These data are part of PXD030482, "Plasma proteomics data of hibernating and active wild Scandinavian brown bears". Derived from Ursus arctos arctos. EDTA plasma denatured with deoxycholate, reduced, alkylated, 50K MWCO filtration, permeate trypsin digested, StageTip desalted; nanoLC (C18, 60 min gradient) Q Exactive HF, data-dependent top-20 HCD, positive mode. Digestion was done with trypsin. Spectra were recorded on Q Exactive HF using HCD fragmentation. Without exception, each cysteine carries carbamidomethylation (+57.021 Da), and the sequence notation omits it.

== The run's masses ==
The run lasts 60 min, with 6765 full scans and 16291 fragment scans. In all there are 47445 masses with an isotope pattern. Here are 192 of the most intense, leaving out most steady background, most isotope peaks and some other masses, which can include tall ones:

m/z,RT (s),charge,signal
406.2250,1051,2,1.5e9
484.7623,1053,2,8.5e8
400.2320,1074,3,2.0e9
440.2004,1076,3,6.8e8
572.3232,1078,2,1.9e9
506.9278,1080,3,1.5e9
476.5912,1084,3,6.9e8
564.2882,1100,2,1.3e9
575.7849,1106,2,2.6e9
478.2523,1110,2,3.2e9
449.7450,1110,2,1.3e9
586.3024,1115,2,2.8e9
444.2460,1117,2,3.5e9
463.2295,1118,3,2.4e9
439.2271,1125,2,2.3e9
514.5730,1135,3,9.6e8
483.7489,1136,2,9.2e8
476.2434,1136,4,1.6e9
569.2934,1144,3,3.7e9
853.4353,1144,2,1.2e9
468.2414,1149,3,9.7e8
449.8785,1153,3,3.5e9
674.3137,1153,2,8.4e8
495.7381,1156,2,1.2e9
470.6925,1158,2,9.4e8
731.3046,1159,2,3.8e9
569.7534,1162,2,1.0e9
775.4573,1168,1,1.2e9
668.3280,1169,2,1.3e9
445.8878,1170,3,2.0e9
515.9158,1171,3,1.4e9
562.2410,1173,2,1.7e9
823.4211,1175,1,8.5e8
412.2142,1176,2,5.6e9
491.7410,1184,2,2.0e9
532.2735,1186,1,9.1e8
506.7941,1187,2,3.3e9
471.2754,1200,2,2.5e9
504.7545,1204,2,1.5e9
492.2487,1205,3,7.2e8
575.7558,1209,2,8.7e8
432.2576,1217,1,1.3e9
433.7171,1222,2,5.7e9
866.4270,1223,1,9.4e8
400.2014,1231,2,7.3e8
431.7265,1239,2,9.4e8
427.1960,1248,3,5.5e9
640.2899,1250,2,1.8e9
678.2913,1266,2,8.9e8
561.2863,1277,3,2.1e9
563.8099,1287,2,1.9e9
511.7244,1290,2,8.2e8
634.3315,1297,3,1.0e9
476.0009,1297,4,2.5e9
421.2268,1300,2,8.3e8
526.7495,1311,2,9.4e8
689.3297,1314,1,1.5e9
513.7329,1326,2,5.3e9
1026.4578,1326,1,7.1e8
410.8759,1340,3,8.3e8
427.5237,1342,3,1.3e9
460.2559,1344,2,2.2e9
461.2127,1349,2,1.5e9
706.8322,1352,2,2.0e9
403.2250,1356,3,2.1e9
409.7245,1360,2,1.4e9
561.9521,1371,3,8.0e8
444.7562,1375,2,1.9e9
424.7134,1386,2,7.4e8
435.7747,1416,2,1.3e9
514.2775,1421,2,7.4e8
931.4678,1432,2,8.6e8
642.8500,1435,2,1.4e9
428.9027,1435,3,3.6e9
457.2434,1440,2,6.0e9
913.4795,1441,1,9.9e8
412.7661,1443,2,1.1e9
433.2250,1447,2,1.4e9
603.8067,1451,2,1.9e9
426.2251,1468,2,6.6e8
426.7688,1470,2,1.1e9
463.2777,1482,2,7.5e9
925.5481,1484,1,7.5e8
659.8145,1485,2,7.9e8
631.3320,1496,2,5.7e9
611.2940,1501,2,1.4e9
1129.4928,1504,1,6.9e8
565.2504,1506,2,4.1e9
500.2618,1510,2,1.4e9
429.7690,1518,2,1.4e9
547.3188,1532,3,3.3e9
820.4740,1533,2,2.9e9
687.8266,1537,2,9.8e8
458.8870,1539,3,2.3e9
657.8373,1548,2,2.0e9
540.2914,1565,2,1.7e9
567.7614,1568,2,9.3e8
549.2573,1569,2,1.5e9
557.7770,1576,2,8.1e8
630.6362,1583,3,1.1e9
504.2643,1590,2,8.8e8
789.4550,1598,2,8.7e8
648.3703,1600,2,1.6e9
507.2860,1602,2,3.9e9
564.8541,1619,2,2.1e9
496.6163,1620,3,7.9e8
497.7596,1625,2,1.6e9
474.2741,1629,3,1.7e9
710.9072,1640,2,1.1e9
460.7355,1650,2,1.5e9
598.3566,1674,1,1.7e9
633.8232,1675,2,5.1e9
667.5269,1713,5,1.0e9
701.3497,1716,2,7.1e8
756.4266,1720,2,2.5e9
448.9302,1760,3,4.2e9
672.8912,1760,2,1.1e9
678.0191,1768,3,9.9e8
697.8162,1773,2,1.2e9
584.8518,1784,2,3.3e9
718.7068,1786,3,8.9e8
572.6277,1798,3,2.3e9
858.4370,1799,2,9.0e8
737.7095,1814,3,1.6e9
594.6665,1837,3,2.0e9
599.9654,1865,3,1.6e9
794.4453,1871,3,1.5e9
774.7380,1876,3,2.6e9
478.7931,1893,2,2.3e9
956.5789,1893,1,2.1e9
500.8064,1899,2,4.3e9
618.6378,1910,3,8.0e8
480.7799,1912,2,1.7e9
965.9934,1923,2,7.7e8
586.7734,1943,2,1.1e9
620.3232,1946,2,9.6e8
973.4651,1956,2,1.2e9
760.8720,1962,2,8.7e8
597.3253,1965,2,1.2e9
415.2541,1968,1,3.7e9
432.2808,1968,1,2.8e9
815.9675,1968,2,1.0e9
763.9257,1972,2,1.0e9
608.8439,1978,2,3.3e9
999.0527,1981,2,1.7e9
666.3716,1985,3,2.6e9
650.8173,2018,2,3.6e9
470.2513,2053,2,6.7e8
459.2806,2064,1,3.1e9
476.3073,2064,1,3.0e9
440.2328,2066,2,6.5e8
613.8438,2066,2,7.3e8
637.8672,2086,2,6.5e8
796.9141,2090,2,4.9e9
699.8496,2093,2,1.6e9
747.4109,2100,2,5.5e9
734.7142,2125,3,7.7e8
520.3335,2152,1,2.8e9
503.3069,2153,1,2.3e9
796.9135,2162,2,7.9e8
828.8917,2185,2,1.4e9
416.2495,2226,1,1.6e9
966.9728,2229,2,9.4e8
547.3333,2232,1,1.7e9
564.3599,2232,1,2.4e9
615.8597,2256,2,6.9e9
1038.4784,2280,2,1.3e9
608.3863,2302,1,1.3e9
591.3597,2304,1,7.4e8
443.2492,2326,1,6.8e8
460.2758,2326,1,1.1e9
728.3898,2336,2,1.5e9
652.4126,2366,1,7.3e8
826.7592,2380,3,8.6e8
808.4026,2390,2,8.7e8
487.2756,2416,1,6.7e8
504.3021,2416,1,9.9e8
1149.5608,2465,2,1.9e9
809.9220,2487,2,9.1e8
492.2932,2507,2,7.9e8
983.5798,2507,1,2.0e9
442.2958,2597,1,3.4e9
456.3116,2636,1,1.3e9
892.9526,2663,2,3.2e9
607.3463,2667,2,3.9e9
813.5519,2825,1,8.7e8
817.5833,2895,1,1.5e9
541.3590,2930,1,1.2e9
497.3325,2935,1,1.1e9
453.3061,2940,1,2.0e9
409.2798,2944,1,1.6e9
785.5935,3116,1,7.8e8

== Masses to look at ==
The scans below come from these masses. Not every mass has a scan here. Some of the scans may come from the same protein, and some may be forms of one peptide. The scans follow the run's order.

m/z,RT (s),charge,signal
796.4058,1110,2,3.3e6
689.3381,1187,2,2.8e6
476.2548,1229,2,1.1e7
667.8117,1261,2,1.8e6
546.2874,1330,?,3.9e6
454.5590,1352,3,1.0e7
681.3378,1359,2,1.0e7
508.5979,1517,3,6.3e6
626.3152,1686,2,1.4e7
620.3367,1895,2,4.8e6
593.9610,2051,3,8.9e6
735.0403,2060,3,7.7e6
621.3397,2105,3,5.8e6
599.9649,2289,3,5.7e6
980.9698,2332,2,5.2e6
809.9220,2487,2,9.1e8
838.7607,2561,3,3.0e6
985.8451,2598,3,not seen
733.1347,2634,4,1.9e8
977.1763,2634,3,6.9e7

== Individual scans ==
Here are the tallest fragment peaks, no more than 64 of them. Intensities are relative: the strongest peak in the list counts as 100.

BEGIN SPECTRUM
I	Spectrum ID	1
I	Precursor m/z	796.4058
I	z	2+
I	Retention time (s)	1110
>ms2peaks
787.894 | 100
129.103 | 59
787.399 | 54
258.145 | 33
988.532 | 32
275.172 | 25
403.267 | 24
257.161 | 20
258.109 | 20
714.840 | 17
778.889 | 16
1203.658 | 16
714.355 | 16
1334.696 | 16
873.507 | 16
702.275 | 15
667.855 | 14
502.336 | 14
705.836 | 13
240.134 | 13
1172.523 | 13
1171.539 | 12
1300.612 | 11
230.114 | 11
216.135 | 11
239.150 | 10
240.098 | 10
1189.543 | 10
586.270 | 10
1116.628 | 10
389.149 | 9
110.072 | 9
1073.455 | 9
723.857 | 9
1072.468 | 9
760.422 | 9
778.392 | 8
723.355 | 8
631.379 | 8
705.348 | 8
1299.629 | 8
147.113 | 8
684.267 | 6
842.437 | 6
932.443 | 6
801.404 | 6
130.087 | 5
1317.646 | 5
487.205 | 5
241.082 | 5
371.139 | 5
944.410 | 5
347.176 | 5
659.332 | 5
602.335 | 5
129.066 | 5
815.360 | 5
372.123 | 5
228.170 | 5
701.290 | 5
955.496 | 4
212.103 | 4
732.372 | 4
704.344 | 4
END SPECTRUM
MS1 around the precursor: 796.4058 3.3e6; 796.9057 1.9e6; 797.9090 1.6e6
Match: QEMSKDLEEVKQK - almost certain
Ions assigned: 129.10 -> y1-H2O, 130.09 -> y1-NH3, 147.11 -> y1, 216.14 -> internal SK, 228.17 -> internal VK, 230.11 -> a2, 240.10 -> b2-H2O, 241.08 -> b2-NH3, 257.16 -> y2-H2O, 258.11 -> b2, 258.15 -> y2-NH3, 275.17 -> y2, 347.18 -> internal MSK, 371.14 -> b3-H2O, 372.12 -> b3-NH3, 389.15 -> b3, 403.27 -> y3, 487.21 -> internal DLEE, 502.34 -> y4, 586.27 -> b5-H2O, 602.34 -> y10 2+, 631.38 -> y5, 667.86 -> y11 2+, 701.29 -> b6-H2O, 702.28 -> b6-NH3, 714.84 -> b12-NH3 2+, 723.36 -> b12 2+, 723.86 -> y12-NH3 2+, 732.37 -> y12 2+, 760.42 -> y6, 787.40 -> p-H2O 2+, 787.89 -> p-NH3 2+, 815.36 -> b7-NH3, 873.51 -> y7, 944.41 -> b8-NH3, 988.53 -> y8, 1072.47 -> b9-H2O, 1073.46 -> b9-NH3, 1116.63 -> y9, 1171.54 -> b10-H2O, 1172.52 -> b10-NH3, 1189.54 -> b10, 1203.66 -> y10, 1299.63 -> b11-H2O, 1300.61 -> b11-NH3, 1317.65 -> b11, 1334.70 -> y11

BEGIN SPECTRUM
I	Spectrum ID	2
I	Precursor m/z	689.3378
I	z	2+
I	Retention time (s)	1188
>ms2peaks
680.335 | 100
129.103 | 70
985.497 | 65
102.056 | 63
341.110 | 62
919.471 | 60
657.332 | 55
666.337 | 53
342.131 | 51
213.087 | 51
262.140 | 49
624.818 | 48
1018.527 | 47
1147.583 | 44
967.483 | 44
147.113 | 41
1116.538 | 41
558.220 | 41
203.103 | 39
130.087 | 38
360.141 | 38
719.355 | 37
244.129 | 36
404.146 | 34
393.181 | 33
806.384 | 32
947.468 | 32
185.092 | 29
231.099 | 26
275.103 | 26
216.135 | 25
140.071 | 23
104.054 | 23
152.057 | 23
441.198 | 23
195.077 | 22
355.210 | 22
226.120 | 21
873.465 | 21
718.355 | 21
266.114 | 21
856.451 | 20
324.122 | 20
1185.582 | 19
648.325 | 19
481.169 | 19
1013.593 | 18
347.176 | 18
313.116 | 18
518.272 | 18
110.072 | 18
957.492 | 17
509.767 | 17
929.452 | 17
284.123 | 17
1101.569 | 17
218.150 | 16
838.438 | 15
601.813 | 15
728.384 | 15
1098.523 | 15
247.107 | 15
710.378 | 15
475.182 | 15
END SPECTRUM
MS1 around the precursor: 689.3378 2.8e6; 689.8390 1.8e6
Match: ETEVLRQEMS(fo)K - highly likely
Ions assigned: 102.06 -> a1, 104.05 -> Imm-M, 129.10 -> y1-H2O, 130.09 -> y1-NH3, 147.11 -> y1, 203.10 -> a2, 213.09 -> b2-H2O, 231.10 -> b2, 244.13 -> y2-H2O, 262.14 -> y2, 342.13 -> b3-H2O, 360.14 -> b3, 393.18 -> y3, 441.20 -> b4-H2O, 509.77 -> y8 2+, 624.82 -> y10 2+, 680.34 -> p-H2O 2+, 710.38 -> b6-H2O, 806.38 -> y6, 838.44 -> b7-H2O, 856.45 -> b7, 919.47 -> y7, 967.48 -> b8-H2O, 985.50 -> b8, 1098.52 -> b9-H2O, 1116.54 -> b9, 1147.58 -> y9

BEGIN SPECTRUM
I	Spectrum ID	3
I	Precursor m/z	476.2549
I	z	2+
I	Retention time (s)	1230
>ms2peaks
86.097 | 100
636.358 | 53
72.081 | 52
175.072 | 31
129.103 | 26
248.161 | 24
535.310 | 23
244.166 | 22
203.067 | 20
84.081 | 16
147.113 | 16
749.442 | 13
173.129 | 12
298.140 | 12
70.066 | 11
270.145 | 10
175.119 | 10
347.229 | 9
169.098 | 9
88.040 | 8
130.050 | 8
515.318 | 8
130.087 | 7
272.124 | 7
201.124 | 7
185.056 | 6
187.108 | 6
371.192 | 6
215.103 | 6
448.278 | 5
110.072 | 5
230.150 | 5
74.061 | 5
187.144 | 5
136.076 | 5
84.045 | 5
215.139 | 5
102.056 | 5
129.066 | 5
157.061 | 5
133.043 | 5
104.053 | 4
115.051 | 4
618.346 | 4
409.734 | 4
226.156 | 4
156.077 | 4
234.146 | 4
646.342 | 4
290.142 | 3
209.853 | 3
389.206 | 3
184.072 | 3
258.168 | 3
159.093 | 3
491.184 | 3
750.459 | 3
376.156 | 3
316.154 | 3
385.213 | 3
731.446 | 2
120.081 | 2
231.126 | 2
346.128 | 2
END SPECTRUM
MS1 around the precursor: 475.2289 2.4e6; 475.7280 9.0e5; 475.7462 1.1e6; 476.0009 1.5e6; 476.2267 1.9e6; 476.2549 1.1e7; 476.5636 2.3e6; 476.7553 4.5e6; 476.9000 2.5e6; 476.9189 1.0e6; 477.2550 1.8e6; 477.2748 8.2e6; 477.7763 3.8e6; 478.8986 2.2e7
Match: DSLTSTVTK - almost certain
Ions assigned: 72.08 -> Imm-V, 74.06 -> Imm-T, 84.08 -> Imm-K-NH3, 86.10 -> Imm-L/I, 88.04 -> a1, 129.10 -> y1-H2O, 130.09 -> y1-NH3, 147.11 -> y1, 173.13 -> internal SL-CO, 175.07 -> a2, 185.06 -> b2-H2O, 187.14 -> internal LT-CO, 201.12 -> internal SL, 203.07 -> b2, 215.14 -> internal LT, 230.15 -> y2-H2O, 248.16 -> y2, 298.14 -> b3-H2O, 316.15 -> b3, 347.23 -> y3, 389.21 -> internal SLTS, 409.73 -> y8-H2O 2+, 448.28 -> y4, 535.31 -> y5, 618.35 -> y6-H2O, 636.36 -> y6, 749.44 -> y7

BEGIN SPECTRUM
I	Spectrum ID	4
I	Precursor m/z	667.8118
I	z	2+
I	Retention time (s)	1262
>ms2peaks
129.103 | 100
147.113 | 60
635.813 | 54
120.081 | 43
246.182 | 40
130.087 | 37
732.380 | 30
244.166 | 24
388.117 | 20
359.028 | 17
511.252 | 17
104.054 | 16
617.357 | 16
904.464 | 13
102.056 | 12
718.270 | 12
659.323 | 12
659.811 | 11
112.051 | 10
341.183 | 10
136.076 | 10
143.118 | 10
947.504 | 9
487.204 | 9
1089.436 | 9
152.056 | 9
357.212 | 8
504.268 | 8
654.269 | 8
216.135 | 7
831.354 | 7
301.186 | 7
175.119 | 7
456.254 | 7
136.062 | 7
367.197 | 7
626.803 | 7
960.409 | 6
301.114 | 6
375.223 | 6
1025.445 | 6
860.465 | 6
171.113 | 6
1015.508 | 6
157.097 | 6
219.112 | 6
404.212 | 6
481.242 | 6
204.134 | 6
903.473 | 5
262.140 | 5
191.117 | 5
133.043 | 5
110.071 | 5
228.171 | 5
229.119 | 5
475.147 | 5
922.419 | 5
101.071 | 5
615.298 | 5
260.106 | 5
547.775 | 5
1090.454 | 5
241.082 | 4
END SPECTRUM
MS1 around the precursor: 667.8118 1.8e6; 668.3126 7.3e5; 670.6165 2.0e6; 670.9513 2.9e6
Match: (pyro)-QEM(ox)SKDLEEVK - almost certain
Ions assigned: 101.07 -> Imm-Q, 102.06 -> Imm-E, 104.05 -> Imm-M, 129.10 -> y1-H2O, 130.09 -> y1-NH3, 147.11 -> y1, 228.17 -> y2-H2O, 241.08 -> b2, 246.18 -> y2, 357.21 -> y3-H2O, 375.22 -> y3, 388.12 -> b3, 475.15 -> b4, 487.20 -> internal DLEE, 504.27 -> y4, 547.78 -> y9 2+, 617.36 -> y5, 635.81 -> p-CH4SO 2+, 654.27 -> b6-CH4SO, 718.27 -> b6, 732.38 -> y6, 831.35 -> b7, 860.47 -> y7, 947.50 -> y8, 960.41 -> b8, 1025.45 -> b9-CH4SO, 1089.44 -> b9

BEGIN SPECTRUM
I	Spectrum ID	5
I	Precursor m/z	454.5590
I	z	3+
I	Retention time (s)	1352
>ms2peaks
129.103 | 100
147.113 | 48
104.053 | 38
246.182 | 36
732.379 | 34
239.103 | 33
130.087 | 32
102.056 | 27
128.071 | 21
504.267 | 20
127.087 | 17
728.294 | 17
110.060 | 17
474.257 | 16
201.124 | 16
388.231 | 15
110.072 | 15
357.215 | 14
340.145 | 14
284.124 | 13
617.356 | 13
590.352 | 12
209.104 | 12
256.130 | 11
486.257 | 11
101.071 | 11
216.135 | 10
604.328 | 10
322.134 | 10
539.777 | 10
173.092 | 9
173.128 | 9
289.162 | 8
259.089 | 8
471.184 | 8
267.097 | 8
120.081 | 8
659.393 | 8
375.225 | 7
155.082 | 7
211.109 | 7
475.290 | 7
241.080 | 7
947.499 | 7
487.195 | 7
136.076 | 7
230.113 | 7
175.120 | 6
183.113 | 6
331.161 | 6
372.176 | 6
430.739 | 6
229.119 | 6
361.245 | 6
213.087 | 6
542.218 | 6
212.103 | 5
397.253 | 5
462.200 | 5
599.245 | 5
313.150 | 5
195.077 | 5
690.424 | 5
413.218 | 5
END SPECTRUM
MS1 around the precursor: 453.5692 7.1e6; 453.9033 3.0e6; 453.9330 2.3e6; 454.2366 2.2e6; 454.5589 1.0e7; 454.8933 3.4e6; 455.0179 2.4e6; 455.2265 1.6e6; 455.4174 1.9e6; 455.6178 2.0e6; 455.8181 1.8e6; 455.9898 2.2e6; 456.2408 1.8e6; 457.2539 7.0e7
Relative to scan 4, the neutral mass is about 27.05 Da heavier. Shared peaks include scan 4's y1, y2, y3, y4, y5, y6 and y8.
Match: (+26)-QEMSKDLEEVK - highly likely
Ions assigned: 101.07 -> Imm-Q, 102.06 -> Imm-E, 104.05 -> Imm-M, 127.09 -> a1, 129.10 -> y1-H2O, 130.09 -> y1-NH3, 147.11 -> y1, 155.08 -> b1, 201.12 -> internal DL-CO, 216.14 -> internal SK, 229.12 -> internal DL, 246.18 -> y2, 256.13 -> a2, 267.10 -> b2-NH3, 284.12 -> b2, 313.15 -> internal SKD-H2O, 331.16 -> internal SKD, 357.22 -> y3-H2O, 372.18 -> internal LEE, 375.23 -> y3, 430.74 -> y7 2+, 462.20 -> internal MSKD, 474.26 -> y8 2+, 486.26 -> y4-H2O, 504.27 -> y4, 539.78 -> y9 2+, 617.36 -> y5, 728.29 -> b6-NH3, 732.38 -> y6, 947.50 -> y8

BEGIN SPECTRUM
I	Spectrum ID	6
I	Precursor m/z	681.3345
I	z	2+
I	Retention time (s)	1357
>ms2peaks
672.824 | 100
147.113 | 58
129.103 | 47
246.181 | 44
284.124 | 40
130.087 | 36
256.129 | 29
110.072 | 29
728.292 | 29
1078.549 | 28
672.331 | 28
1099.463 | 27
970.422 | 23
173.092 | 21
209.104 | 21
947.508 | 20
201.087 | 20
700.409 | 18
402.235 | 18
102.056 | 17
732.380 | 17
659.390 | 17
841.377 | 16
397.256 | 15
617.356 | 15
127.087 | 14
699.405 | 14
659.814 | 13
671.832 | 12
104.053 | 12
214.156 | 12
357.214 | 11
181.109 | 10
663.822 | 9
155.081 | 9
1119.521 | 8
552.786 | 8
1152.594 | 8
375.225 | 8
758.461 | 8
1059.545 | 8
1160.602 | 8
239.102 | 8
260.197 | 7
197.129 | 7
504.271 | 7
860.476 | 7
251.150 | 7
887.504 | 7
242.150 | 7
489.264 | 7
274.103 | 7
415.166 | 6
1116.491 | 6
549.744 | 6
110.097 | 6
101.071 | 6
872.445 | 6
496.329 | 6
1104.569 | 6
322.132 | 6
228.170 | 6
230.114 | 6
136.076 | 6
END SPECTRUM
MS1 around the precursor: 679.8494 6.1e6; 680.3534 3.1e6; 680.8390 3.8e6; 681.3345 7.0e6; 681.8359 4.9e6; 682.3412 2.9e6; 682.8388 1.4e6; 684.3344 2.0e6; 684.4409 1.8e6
The same neutral mass as scan 5, in a different charge state and at about the same time. Shared peaks include that scan's b2, y1, y2, y3, y4, y5, y6 and y8.
Match: (+26)-QEMSKDLEEVK - highly likely
Ions assigned: 101.07 -> Imm-Q, 102.06 -> Imm-E, 104.05 -> Imm-M, 127.09 -> a1, 129.10 -> y1-H2O, 130.09 -> y1-NH3, 147.11 -> y1, 155.08 -> b1, 228.17 -> y2-H2O, 246.18 -> y2, 256.13 -> a2, 284.12 -> b2, 357.21 -> y3-H2O, 375.23 -> y3, 415.17 -> b3, 504.27 -> y4, 549.74 -> b9-H2O 2+, 617.36 -> y5, 672.33 -> p-H2O 2+, 672.82 -> p-NH3 2+, 728.29 -> b6-NH3, 732.38 -> y6, 841.38 -> b7-NH3, 860.48 -> y7, 947.51 -> y8, 970.42 -> b8-NH3, 1078.55 -> y9, 1099.46 -> b9-NH3, 1116.49 -> b9

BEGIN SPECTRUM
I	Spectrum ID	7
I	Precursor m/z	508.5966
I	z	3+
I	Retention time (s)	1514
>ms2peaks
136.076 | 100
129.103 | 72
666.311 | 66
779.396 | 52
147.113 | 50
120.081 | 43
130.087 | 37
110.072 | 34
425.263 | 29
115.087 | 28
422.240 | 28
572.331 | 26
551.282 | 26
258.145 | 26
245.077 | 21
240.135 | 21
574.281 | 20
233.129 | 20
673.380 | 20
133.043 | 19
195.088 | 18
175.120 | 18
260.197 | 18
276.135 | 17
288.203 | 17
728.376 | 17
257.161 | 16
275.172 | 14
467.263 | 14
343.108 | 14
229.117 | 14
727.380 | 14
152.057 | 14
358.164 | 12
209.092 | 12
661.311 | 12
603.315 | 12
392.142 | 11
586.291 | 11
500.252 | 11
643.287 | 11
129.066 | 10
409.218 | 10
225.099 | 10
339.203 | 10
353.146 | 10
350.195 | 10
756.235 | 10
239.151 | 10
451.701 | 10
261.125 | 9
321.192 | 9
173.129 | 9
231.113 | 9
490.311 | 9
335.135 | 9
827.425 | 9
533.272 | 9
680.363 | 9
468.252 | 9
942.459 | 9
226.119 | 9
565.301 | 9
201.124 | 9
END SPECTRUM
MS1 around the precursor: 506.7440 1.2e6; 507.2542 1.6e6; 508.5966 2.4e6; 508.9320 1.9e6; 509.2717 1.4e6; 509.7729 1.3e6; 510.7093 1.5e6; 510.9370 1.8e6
Match: QKVQ(deam)PYLDEFQK - highly likely
Ions assigned: 120.08 -> Imm-F, 129.10 -> y1-H2O, 130.09 -> y1-NH3, 136.08 -> Imm-Y, 147.11 -> y1, 201.12 -> internal VQ(deam)-CO, 229.12 -> internal VQ(deam), 233.13 -> internal PY-CO, 239.15 -> b2-H2O, 240.14 -> b2-NH3, 245.08 -> internal DE, 257.16 -> b2, 258.15 -> y2-NH3, 261.13 -> internal PY, 275.17 -> y2, 276.14 -> internal FQ, 339.20 -> b3-NH3, 358.16 -> internal LDE, 422.24 -> y3, 467.26 -> b4-H2O, 533.27 -> y4-H2O, 551.28 -> y4, 565.30 -> b5-NH3, 666.31 -> y5, 727.38 -> b6-H2O, 779.40 -> y6, 942.46 -> y7

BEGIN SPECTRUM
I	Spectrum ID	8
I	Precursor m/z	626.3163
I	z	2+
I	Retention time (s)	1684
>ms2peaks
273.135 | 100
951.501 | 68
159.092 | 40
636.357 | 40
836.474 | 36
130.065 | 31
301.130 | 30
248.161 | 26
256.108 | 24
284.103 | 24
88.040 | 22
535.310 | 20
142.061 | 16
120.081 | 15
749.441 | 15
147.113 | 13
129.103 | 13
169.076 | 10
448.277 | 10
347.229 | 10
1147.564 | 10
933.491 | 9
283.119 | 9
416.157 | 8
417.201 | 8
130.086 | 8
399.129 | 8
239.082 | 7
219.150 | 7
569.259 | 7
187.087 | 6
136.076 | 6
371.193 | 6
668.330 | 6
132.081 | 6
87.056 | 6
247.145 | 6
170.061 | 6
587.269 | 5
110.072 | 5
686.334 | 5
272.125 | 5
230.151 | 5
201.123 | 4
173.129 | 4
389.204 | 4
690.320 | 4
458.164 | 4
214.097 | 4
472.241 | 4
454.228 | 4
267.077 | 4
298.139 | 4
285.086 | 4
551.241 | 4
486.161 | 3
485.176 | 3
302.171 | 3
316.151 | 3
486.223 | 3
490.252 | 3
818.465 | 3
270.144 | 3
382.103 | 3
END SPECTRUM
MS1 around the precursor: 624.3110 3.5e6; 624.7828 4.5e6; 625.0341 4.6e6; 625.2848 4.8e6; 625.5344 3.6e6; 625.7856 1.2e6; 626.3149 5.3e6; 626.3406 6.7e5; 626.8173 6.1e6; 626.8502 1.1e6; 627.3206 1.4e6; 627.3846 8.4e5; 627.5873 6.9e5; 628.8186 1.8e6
Against scan 3, the neutral mass is about 300.12 Da heavier. Recurring here: that scan's y1, y2, y3, y4, y5, y6 and y7.
Match: NWDSLTSTVTK - almost certain
Ions assigned: 87.06 -> a1, 88.04 -> Imm-D, 129.10 -> y1-H2O, 130.09 -> y1-NH3, 147.11 -> y1, 159.09 -> Imm-W, 173.13 -> internal SL-CO, 201.12 -> internal SL, 230.15 -> y2-H2O, 248.16 -> y2, 273.14 -> a2, 283.12 -> b2-H2O, 284.10 -> b2-NH3, 298.14 -> internal DSL-H2O, 301.13 -> b2, 302.17 -> internal SLT, 316.15 -> internal DSL, 347.23 -> y3, 389.20 -> internal SLTS, 399.13 -> b3-NH3, 416.16 -> b3, 417.20 -> internal DSLT, 448.28 -> y4, 485.18 -> b4-H2O, 486.16 -> b4-NH3, 535.31 -> y5, 636.36 -> y6, 749.44 -> y7, 818.47 -> y8-H2O, 836.47 -> y8, 933.49 -> y9-H2O, 951.50 -> y9

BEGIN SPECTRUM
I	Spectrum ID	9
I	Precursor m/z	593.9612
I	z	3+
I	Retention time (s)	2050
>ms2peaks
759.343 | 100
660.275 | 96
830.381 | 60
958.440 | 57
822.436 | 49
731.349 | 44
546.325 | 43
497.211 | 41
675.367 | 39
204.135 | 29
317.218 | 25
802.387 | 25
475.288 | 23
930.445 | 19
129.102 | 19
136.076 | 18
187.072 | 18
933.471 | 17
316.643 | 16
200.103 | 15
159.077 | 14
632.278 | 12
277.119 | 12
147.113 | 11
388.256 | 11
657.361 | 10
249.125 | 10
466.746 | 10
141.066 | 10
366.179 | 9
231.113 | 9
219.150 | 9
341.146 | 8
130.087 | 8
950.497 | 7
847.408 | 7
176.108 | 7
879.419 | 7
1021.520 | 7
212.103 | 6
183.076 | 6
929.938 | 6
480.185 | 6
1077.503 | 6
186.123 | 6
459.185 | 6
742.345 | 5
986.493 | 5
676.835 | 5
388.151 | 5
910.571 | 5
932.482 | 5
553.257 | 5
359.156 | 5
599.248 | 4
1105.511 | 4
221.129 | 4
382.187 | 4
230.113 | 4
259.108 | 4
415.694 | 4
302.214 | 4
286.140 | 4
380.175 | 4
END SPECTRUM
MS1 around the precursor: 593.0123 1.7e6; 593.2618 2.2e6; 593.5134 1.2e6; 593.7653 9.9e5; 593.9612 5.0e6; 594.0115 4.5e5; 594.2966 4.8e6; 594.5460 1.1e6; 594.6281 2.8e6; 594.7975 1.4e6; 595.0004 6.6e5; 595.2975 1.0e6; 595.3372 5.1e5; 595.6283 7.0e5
Match: EGGRD(-h2o)YVAQFEASALGK - more likely than not / E(-h2o)GGRDYVAQFEASALGK - less likely
The fragments leave the site open.
Ions assigned (top candidate): 129.10 -> y1-H2O, 130.09 -> y1-NH3, 136.08 -> Imm-Y, 147.11 -> y1, 159.08 -> a2, 186.12 -> y2-H2O, 187.07 -> b2, 200.10 -> internal AQ, 204.14 -> y2, 212.10 -> internal ASA-H2O, 230.11 -> internal ASA, 249.13 -> internal FE-CO, 259.11 -> internal FE-H2O, 277.12 -> internal FE, 317.22 -> y3, 359.16 -> internal EASA, 380.18 -> b7 2+, 382.19 -> b4-H2O, 388.26 -> y4, 415.69 -> b8 2+, 466.75 -> y9-H2O 2+, 475.29 -> y5, 480.19 -> b5-NH3, 497.21 -> b5, 546.33 -> y6, 553.26 -> b10 2+, 632.28 -> a6, 657.36 -> y7-H2O, 660.28 -> b6, 675.37 -> y7, 731.35 -> a7, 759.34 -> b7, 802.39 -> a8, 822.44 -> y8, 830.38 -> b8, 930.45 -> a9, 932.48 -> y9-H2O, 933.47 -> y9-NH3, 950.50 -> y9, 958.44 -> b9, 1105.51 -> b10

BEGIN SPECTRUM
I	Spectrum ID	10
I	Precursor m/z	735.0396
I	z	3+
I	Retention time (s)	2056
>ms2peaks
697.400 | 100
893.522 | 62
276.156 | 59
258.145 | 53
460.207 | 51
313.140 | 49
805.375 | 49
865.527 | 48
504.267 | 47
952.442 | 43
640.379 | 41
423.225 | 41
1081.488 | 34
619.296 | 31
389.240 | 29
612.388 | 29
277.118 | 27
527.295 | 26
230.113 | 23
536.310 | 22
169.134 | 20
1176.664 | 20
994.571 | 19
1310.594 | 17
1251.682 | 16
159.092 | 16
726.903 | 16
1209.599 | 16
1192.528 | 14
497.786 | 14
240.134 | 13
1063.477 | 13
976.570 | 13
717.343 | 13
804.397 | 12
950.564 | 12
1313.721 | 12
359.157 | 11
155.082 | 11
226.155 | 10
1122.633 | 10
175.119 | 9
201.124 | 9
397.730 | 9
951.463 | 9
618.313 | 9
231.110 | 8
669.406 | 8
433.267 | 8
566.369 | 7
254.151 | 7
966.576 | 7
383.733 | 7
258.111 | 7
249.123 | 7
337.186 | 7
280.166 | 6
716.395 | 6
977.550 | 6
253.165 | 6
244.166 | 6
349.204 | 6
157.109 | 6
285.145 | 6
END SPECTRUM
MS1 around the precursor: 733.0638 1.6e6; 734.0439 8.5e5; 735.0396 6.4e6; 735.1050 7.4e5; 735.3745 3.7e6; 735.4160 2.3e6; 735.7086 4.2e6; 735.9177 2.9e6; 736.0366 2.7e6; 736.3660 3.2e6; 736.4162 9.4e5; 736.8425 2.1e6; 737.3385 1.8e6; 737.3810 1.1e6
Match: LREQIGPVTQEFWDN(deam)LEK - almost certain
Ions assigned: 155.08 -> internal GP, 159.09 -> Imm-W, 201.12 -> internal VT, 230.11 -> internal TQ, 249.12 -> internal EF-CO, 253.17 -> b2-NH3, 254.15 -> internal GPV, 258.11 -> internal EQ, 258.15 -> y2-H2O, 276.16 -> y2, 277.12 -> internal EF, 349.20 -> b6 2+, 359.16 -> internal TQE, 389.24 -> y3, 397.73 -> b7 2+, 497.79 -> b9 2+, 504.27 -> y4, 527.30 -> b4, 612.39 -> a5, 619.30 -> y5, 640.38 -> b5, 669.41 -> a6, 697.40 -> b6, 805.38 -> y6, 865.53 -> a8, 893.52 -> b8, 952.44 -> y7, 966.58 -> a9, 977.55 -> b9-NH3, 994.57 -> b9, 1063.48 -> y8-H2O, 1081.49 -> y8, 1122.63 -> b10, 1192.53 -> y9-NH3, 1251.68 -> b11, 1310.59 -> y10

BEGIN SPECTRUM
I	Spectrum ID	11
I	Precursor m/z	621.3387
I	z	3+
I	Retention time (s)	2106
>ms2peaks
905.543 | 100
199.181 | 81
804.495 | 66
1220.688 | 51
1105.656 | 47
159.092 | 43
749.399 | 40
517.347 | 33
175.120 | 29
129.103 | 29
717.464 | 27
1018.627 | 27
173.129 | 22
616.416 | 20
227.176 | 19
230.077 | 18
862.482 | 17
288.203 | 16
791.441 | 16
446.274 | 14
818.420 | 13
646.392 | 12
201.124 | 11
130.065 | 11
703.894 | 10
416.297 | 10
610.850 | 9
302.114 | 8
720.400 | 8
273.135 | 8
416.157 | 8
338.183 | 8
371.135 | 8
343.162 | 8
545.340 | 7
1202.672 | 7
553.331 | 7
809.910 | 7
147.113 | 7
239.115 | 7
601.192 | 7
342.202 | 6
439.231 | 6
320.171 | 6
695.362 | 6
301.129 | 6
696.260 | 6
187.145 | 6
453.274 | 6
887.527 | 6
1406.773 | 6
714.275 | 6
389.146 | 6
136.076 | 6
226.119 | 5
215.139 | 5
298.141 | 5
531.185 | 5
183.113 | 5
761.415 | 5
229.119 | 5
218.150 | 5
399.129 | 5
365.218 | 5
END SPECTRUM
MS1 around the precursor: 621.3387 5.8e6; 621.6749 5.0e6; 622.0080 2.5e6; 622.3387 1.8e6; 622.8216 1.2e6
Match: LLDNWDSLTSTVTKLR - almost certain
Ions assigned: 159.09 -> Imm-W, 173.13 -> internal SL-CO, 175.12 -> y1, 183.11 -> internal SL-H2O, 187.15 -> internal LT-CO, 199.18 -> a2, 201.12 -> internal SL, 215.14 -> internal LT, 227.18 -> b2, 229.12 -> internal LD, 230.08 -> internal DN, 273.14 -> internal NW-CO, 288.20 -> y2, 301.13 -> internal NW, 302.11 -> internal WD, 342.20 -> b3, 343.16 -> internal LDN, 371.14 -> internal WDS-H2O, 389.15 -> internal WDS, 416.16 -> internal DNW, 416.30 -> y3, 453.27 -> y8 2+, 517.35 -> y4, 531.19 -> internal DNWD, 553.33 -> y10 2+, 610.85 -> y11 2+, 616.42 -> y5, 703.89 -> y12 2+, 717.46 -> y6, 804.50 -> y7, 809.91 -> y14-NH3 2+, 818.42 -> y14 2+, 887.53 -> y8-H2O, 905.54 -> y8, 1018.63 -> y9, 1105.66 -> y10, 1202.67 -> y11-H2O, 1220.69 -> y11, 1406.77 -> y12

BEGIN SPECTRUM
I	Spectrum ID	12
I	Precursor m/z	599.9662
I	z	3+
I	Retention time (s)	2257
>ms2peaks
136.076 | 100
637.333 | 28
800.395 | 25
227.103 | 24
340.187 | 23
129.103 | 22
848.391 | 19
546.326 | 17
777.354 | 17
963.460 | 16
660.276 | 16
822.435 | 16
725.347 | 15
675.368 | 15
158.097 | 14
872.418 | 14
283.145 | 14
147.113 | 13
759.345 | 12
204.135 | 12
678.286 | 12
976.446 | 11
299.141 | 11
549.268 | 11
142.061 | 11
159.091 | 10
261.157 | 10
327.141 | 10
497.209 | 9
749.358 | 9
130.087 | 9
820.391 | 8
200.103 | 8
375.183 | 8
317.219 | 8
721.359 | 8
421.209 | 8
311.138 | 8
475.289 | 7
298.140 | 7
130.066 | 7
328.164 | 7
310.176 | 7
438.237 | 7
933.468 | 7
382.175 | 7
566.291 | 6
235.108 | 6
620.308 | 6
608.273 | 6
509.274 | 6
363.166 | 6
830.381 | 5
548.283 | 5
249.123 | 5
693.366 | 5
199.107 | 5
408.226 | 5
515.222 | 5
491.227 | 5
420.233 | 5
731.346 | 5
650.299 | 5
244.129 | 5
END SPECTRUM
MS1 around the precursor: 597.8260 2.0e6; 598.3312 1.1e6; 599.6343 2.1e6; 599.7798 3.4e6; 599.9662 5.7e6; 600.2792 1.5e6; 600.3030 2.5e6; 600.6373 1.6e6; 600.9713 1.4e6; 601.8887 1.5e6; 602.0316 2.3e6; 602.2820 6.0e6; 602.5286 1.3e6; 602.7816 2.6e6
Match: EGGRDYVAQFEASALGK - almost certain
Ions assigned: 129.10 -> y1-H2O, 130.09 -> y1-NH3, 136.08 -> Imm-Y, 147.11 -> y1, 200.10 -> internal AQ, 204.14 -> y2, 317.22 -> y3, 475.29 -> y5, 497.21 -> b5-H2O, 515.22 -> b5, 546.33 -> y6, 660.28 -> b6-H2O, 675.37 -> y7, 678.29 -> b6, 749.36 -> a7, 759.35 -> b7-H2O, 777.35 -> b7, 820.39 -> a8, 822.44 -> y8, 830.38 -> b8-H2O, 848.39 -> b8, 933.47 -> y9-NH3, 976.45 -> b9

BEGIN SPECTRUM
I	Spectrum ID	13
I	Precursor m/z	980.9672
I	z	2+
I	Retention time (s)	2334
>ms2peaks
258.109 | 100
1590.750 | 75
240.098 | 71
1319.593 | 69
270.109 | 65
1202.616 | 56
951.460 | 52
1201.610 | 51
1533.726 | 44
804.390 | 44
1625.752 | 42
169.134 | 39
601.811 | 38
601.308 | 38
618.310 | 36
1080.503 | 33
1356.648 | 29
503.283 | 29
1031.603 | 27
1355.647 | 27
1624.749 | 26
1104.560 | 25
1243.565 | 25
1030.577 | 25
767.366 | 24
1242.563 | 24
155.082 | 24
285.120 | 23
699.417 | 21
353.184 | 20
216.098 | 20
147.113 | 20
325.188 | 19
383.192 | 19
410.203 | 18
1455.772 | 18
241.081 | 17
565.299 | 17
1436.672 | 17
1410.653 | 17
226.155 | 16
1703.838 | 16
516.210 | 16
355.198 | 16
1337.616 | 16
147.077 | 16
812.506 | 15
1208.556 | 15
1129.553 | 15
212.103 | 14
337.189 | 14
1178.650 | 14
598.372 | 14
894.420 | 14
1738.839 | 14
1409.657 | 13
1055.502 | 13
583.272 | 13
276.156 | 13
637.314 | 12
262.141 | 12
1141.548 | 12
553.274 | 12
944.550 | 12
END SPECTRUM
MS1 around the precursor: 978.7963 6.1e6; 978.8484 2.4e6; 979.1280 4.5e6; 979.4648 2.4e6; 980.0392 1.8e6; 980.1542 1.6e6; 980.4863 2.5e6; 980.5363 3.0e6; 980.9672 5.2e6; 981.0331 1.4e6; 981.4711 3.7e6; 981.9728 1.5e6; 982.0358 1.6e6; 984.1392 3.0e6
Match: EQLGPVT(fo)QEFWDNLEK - about even / EQIGPVT(fo)QEFWDNLEK - about even
Mass alone cannot separate the I and L versions.
Ions assigned (top candidate): 147.11 -> y1, 155.08 -> internal GP, 240.10 -> b2-H2O, 241.08 -> b2-NH3, 258.11 -> b2, 276.16 -> y2, 353.18 -> b3-H2O, 383.19 -> internal GPVT(fo), 410.20 -> b4-H2O, 503.28 -> y4, 583.27 -> internal PVT(fo)QE, 618.31 -> y5, 767.37 -> y12 2+, 804.39 -> y6, 951.46 -> y7, 1080.50 -> y8, 1208.56 -> y9, 1319.59 -> y10-H2O, 1337.62 -> y10, 1436.67 -> y11, 1533.73 -> y12, 1590.75 -> y13, 1703.84 -> y14

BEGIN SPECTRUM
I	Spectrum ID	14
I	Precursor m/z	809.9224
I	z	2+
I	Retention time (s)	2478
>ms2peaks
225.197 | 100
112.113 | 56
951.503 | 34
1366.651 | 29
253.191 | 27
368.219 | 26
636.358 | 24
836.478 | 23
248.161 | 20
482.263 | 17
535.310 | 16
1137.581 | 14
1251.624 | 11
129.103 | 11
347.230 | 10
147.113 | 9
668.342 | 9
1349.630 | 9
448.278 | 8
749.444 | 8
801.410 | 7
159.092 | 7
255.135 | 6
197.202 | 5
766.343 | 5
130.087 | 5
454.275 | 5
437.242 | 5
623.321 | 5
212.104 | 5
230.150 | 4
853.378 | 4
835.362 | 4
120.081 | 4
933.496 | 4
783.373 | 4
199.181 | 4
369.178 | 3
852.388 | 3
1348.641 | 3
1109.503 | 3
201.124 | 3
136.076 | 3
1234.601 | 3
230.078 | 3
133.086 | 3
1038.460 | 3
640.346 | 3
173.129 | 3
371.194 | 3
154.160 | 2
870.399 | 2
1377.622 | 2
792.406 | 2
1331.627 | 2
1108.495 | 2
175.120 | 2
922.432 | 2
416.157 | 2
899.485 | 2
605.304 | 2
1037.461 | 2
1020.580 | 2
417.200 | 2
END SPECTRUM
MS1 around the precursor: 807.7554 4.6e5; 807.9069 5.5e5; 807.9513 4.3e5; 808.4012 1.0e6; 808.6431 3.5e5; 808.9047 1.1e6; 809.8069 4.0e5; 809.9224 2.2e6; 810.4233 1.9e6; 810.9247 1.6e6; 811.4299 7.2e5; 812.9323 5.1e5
Against scan 8, this peptide measures about 367.21 Da heavier. Recurring here: scan 8's y2, y3, y4, y5, y6, y7, y8 and y9. Shifted by that mass: scan 8's b2 to 668.34 (b5 here), b3 to 783.37 (b6 here).
Match: (+26)-LLDNWDSLTSTVTK - more likely than not
Ions assigned: 112.11 -> a1, 129.10 -> y1-H2O, 130.09 -> y1-NH3, 147.11 -> y1, 159.09 -> Imm-W, 173.13 -> internal SL-CO, 201.12 -> internal SL, 225.20 -> a2, 230.08 -> internal DN, 230.15 -> y2-H2O, 248.16 -> y2, 253.19 -> b2, 347.23 -> y3, 368.22 -> b3, 416.16 -> internal DNW, 417.20 -> internal DSLT, 448.28 -> y4, 482.26 -> b4, 535.31 -> y5, 636.36 -> y6, 640.35 -> a5, 668.34 -> b5, 749.44 -> y7, 766.34 -> b6-NH3, 783.37 -> b6, 801.41 -> p-NH3 2+, 836.48 -> y8, 852.39 -> b7-H2O, 853.38 -> b7-NH3, 870.40 -> b7, 933.50 -> y9-H2O, 951.50 -> y9, 1137.58 -> y10, 1234.60 -> y11-NH3, 1251.62 -> y11, 1348.64 -> y12-H2O, 1349.63 -> y12-NH3, 1366.65 -> y12

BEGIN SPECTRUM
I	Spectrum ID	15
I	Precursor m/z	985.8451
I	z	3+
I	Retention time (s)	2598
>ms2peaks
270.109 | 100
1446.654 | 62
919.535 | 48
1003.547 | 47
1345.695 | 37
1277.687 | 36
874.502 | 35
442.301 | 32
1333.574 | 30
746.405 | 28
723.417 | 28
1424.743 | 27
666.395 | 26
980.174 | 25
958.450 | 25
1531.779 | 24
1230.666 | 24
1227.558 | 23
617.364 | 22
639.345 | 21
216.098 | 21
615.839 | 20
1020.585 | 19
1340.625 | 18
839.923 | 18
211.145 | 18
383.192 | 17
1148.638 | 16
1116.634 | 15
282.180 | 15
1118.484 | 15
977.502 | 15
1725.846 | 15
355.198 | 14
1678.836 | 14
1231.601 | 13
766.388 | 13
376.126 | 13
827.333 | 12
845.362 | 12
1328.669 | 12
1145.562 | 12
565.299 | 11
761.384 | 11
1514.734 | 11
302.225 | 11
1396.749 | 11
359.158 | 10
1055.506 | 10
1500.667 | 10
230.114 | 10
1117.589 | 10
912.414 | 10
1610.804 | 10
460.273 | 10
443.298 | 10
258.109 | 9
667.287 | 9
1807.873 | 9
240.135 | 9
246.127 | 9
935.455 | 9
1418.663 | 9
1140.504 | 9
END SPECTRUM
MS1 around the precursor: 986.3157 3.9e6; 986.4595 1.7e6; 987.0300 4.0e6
Match: (+26)-LREQIGPVTQEFWDNLEKETEVLR - about even
Ions assigned: 230.11 -> internal TQ, 258.11 -> internal EQ, 355.20 -> internal GPVT, 359.16 -> internal TQE, 460.27 -> b8 2+, 615.84 -> y10 2+, 617.36 -> y5, 639.35 -> b11 2+, 666.40 -> b5, 723.42 -> b6, 746.41 -> y6, 766.39 -> y12 2+, 839.92 -> y13 2+, 874.50 -> y7, 919.54 -> b8, 980.17 -> p-NH3 3+, 1003.55 -> y8, 1020.59 -> b9, 1116.63 -> y9, 1145.56 -> y19 2+, 1148.64 -> b10, 1230.67 -> y10, 1277.69 -> b11, 1328.67 -> y11-NH3, 1345.70 -> y11, 1396.75 -> a12, 1424.74 -> b12, 1514.73 -> y12-NH3, 1531.78 -> y12, 1610.80 -> b13, 1678.84 -> y13, 1725.85 -> b14, 1807.87 -> y14

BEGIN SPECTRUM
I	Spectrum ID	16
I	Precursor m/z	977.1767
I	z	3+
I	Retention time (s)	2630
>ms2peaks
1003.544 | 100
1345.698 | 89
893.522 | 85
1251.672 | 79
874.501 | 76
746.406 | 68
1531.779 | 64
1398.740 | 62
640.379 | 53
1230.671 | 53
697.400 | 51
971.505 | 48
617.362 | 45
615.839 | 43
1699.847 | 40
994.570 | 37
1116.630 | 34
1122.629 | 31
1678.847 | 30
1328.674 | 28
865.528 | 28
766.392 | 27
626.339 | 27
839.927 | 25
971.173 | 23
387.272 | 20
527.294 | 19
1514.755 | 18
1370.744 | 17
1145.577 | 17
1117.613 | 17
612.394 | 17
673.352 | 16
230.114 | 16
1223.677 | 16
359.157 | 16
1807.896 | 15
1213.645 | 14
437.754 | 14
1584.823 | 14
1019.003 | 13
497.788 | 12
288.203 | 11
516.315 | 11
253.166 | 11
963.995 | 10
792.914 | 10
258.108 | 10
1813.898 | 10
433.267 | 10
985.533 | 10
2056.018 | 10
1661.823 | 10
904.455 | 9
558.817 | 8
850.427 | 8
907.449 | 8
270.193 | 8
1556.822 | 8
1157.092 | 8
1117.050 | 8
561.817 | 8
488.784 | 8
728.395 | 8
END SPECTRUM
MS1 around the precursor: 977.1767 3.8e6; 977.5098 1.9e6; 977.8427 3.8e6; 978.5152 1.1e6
Against scan 10, this peptide measures about 726.41 Da heavier. Shared peaks include that scan's b4, b5, b6, b8, b9, b9 2+, b10 and b11. Shifted by that mass: scan 10's y4 to 1230.67 (y10 here), y5 to 1345.70 (y11 here), y6 to 1531.78 (y12 here), y7 to 1678.85 (y13 here), y8 to 1807.90 (y14 here).
Match: LREQIGPVTQEFWDNLEKETEVLR - almost certain
Ions assigned: 230.11 -> internal TQ, 253.17 -> b2-NH3, 258.11 -> internal EQ, 270.19 -> b2, 288.20 -> y2, 359.16 -> internal TQE, 387.27 -> y3, 437.75 -> y7 2+, 488.78 -> b9-H2O 2+, 497.79 -> b9 2+, 516.32 -> y4, 527.29 -> b4, 558.82 -> y9 2+, 561.82 -> b10 2+, 615.84 -> y10 2+, 617.36 -> y5, 626.34 -> b11 2+, 640.38 -> b5, 673.35 -> y11 2+, 697.40 -> b6, 728.40 -> y6-H2O, 746.41 -> y6, 766.39 -> y12 2+, 792.91 -> b13 2+, 839.93 -> y13 2+, 850.43 -> b14 2+, 865.53 -> a8, 874.50 -> y7, 893.52 -> b8, 904.46 -> y14 2+, 907.45 -> b15 2+, 964.00 -> b16 2+, 971.17 -> p-H2O 3+, 971.51 -> p-NH3 3+, 985.53 -> y8-H2O, 994.57 -> b9, 1003.54 -> y8, 1019.00 -> y16 2+, 1116.63 -> y9, 1122.63 -> b10, 1145.58 -> y19 2+, 1157.09 -> b19 2+, 1213.65 -> y10-NH3, 1223.68 -> a11, 1230.67 -> y10, 1251.67 -> b11, 1328.67 -> y11-NH3, 1345.70 -> y11, 1370.74 -> a12, 1398.74 -> b12, 1514.76 -> y12-NH3, 1531.78 -> y12, 1556.82 -> a13, 1584.82 -> b13, 1661.82 -> y13-NH3, 1678.85 -> y13, 1699.85 -> b14, 1807.90 -> y14, 1813.90 -> b15, 2056.02 -> b17

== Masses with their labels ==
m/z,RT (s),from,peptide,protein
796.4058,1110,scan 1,QEMSKDLEEVKQK,APOA1
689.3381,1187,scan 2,ETEVLRQEMS(fo)K,APOA1
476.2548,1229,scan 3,DSLTSTVTK,APOA1
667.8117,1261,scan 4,(pyro)-QEM(ox)SKDLEEVK,APOA1
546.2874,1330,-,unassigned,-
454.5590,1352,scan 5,(+26)-QEMSKDLEEVK,APOA1
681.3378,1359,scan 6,(+26)-QEMSKDLEEVK,APOA1
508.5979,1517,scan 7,QKVQ(deam)PYLDEFQK,APOA1
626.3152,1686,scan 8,NWDSLTSTVTK,APOA1
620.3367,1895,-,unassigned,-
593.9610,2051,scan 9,EGGRD(-h2o)YVAQFEASALGK (site uncertain),APOA1
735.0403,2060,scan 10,LREQIGPVTQEFWDN(deam)LEK,APOA1
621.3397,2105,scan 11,LLDNWDSLTSTVTKLR,APOA1
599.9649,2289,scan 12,EGGRDYVAQFEASALGK,APOA1
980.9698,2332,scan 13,EQLGPVT(fo)QEFWDNLEK (I or L uncertain),APOA1
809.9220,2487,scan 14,(+26)-LLDNWDSLTSTVTK (uncertain),"APOA1, if the peptide is right"
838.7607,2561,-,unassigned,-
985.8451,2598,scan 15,(+26)-LREQIGPVTQEFWDNLEKETEVLR (uncertain),"APOA1, if the peptide is right"
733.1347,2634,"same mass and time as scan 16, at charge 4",LREQIGPVTQEFWDNLEKETEVLR,APOA1
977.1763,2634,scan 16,LREQIGPVTQEFWDNLEKETEVLR,APOA1

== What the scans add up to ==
- Scans 1, 2, 3, 4, 5, 6, 7, 8, 9, 10, 11, 12, 13 and 16: 11 peptides of Apolipoprotein A-I (APOA1, A0A452S0P0, Ursus americanus). These scans cover residues 47-63 and 69-129 of its 266 residues. Scans 14 and 15 may belong here too.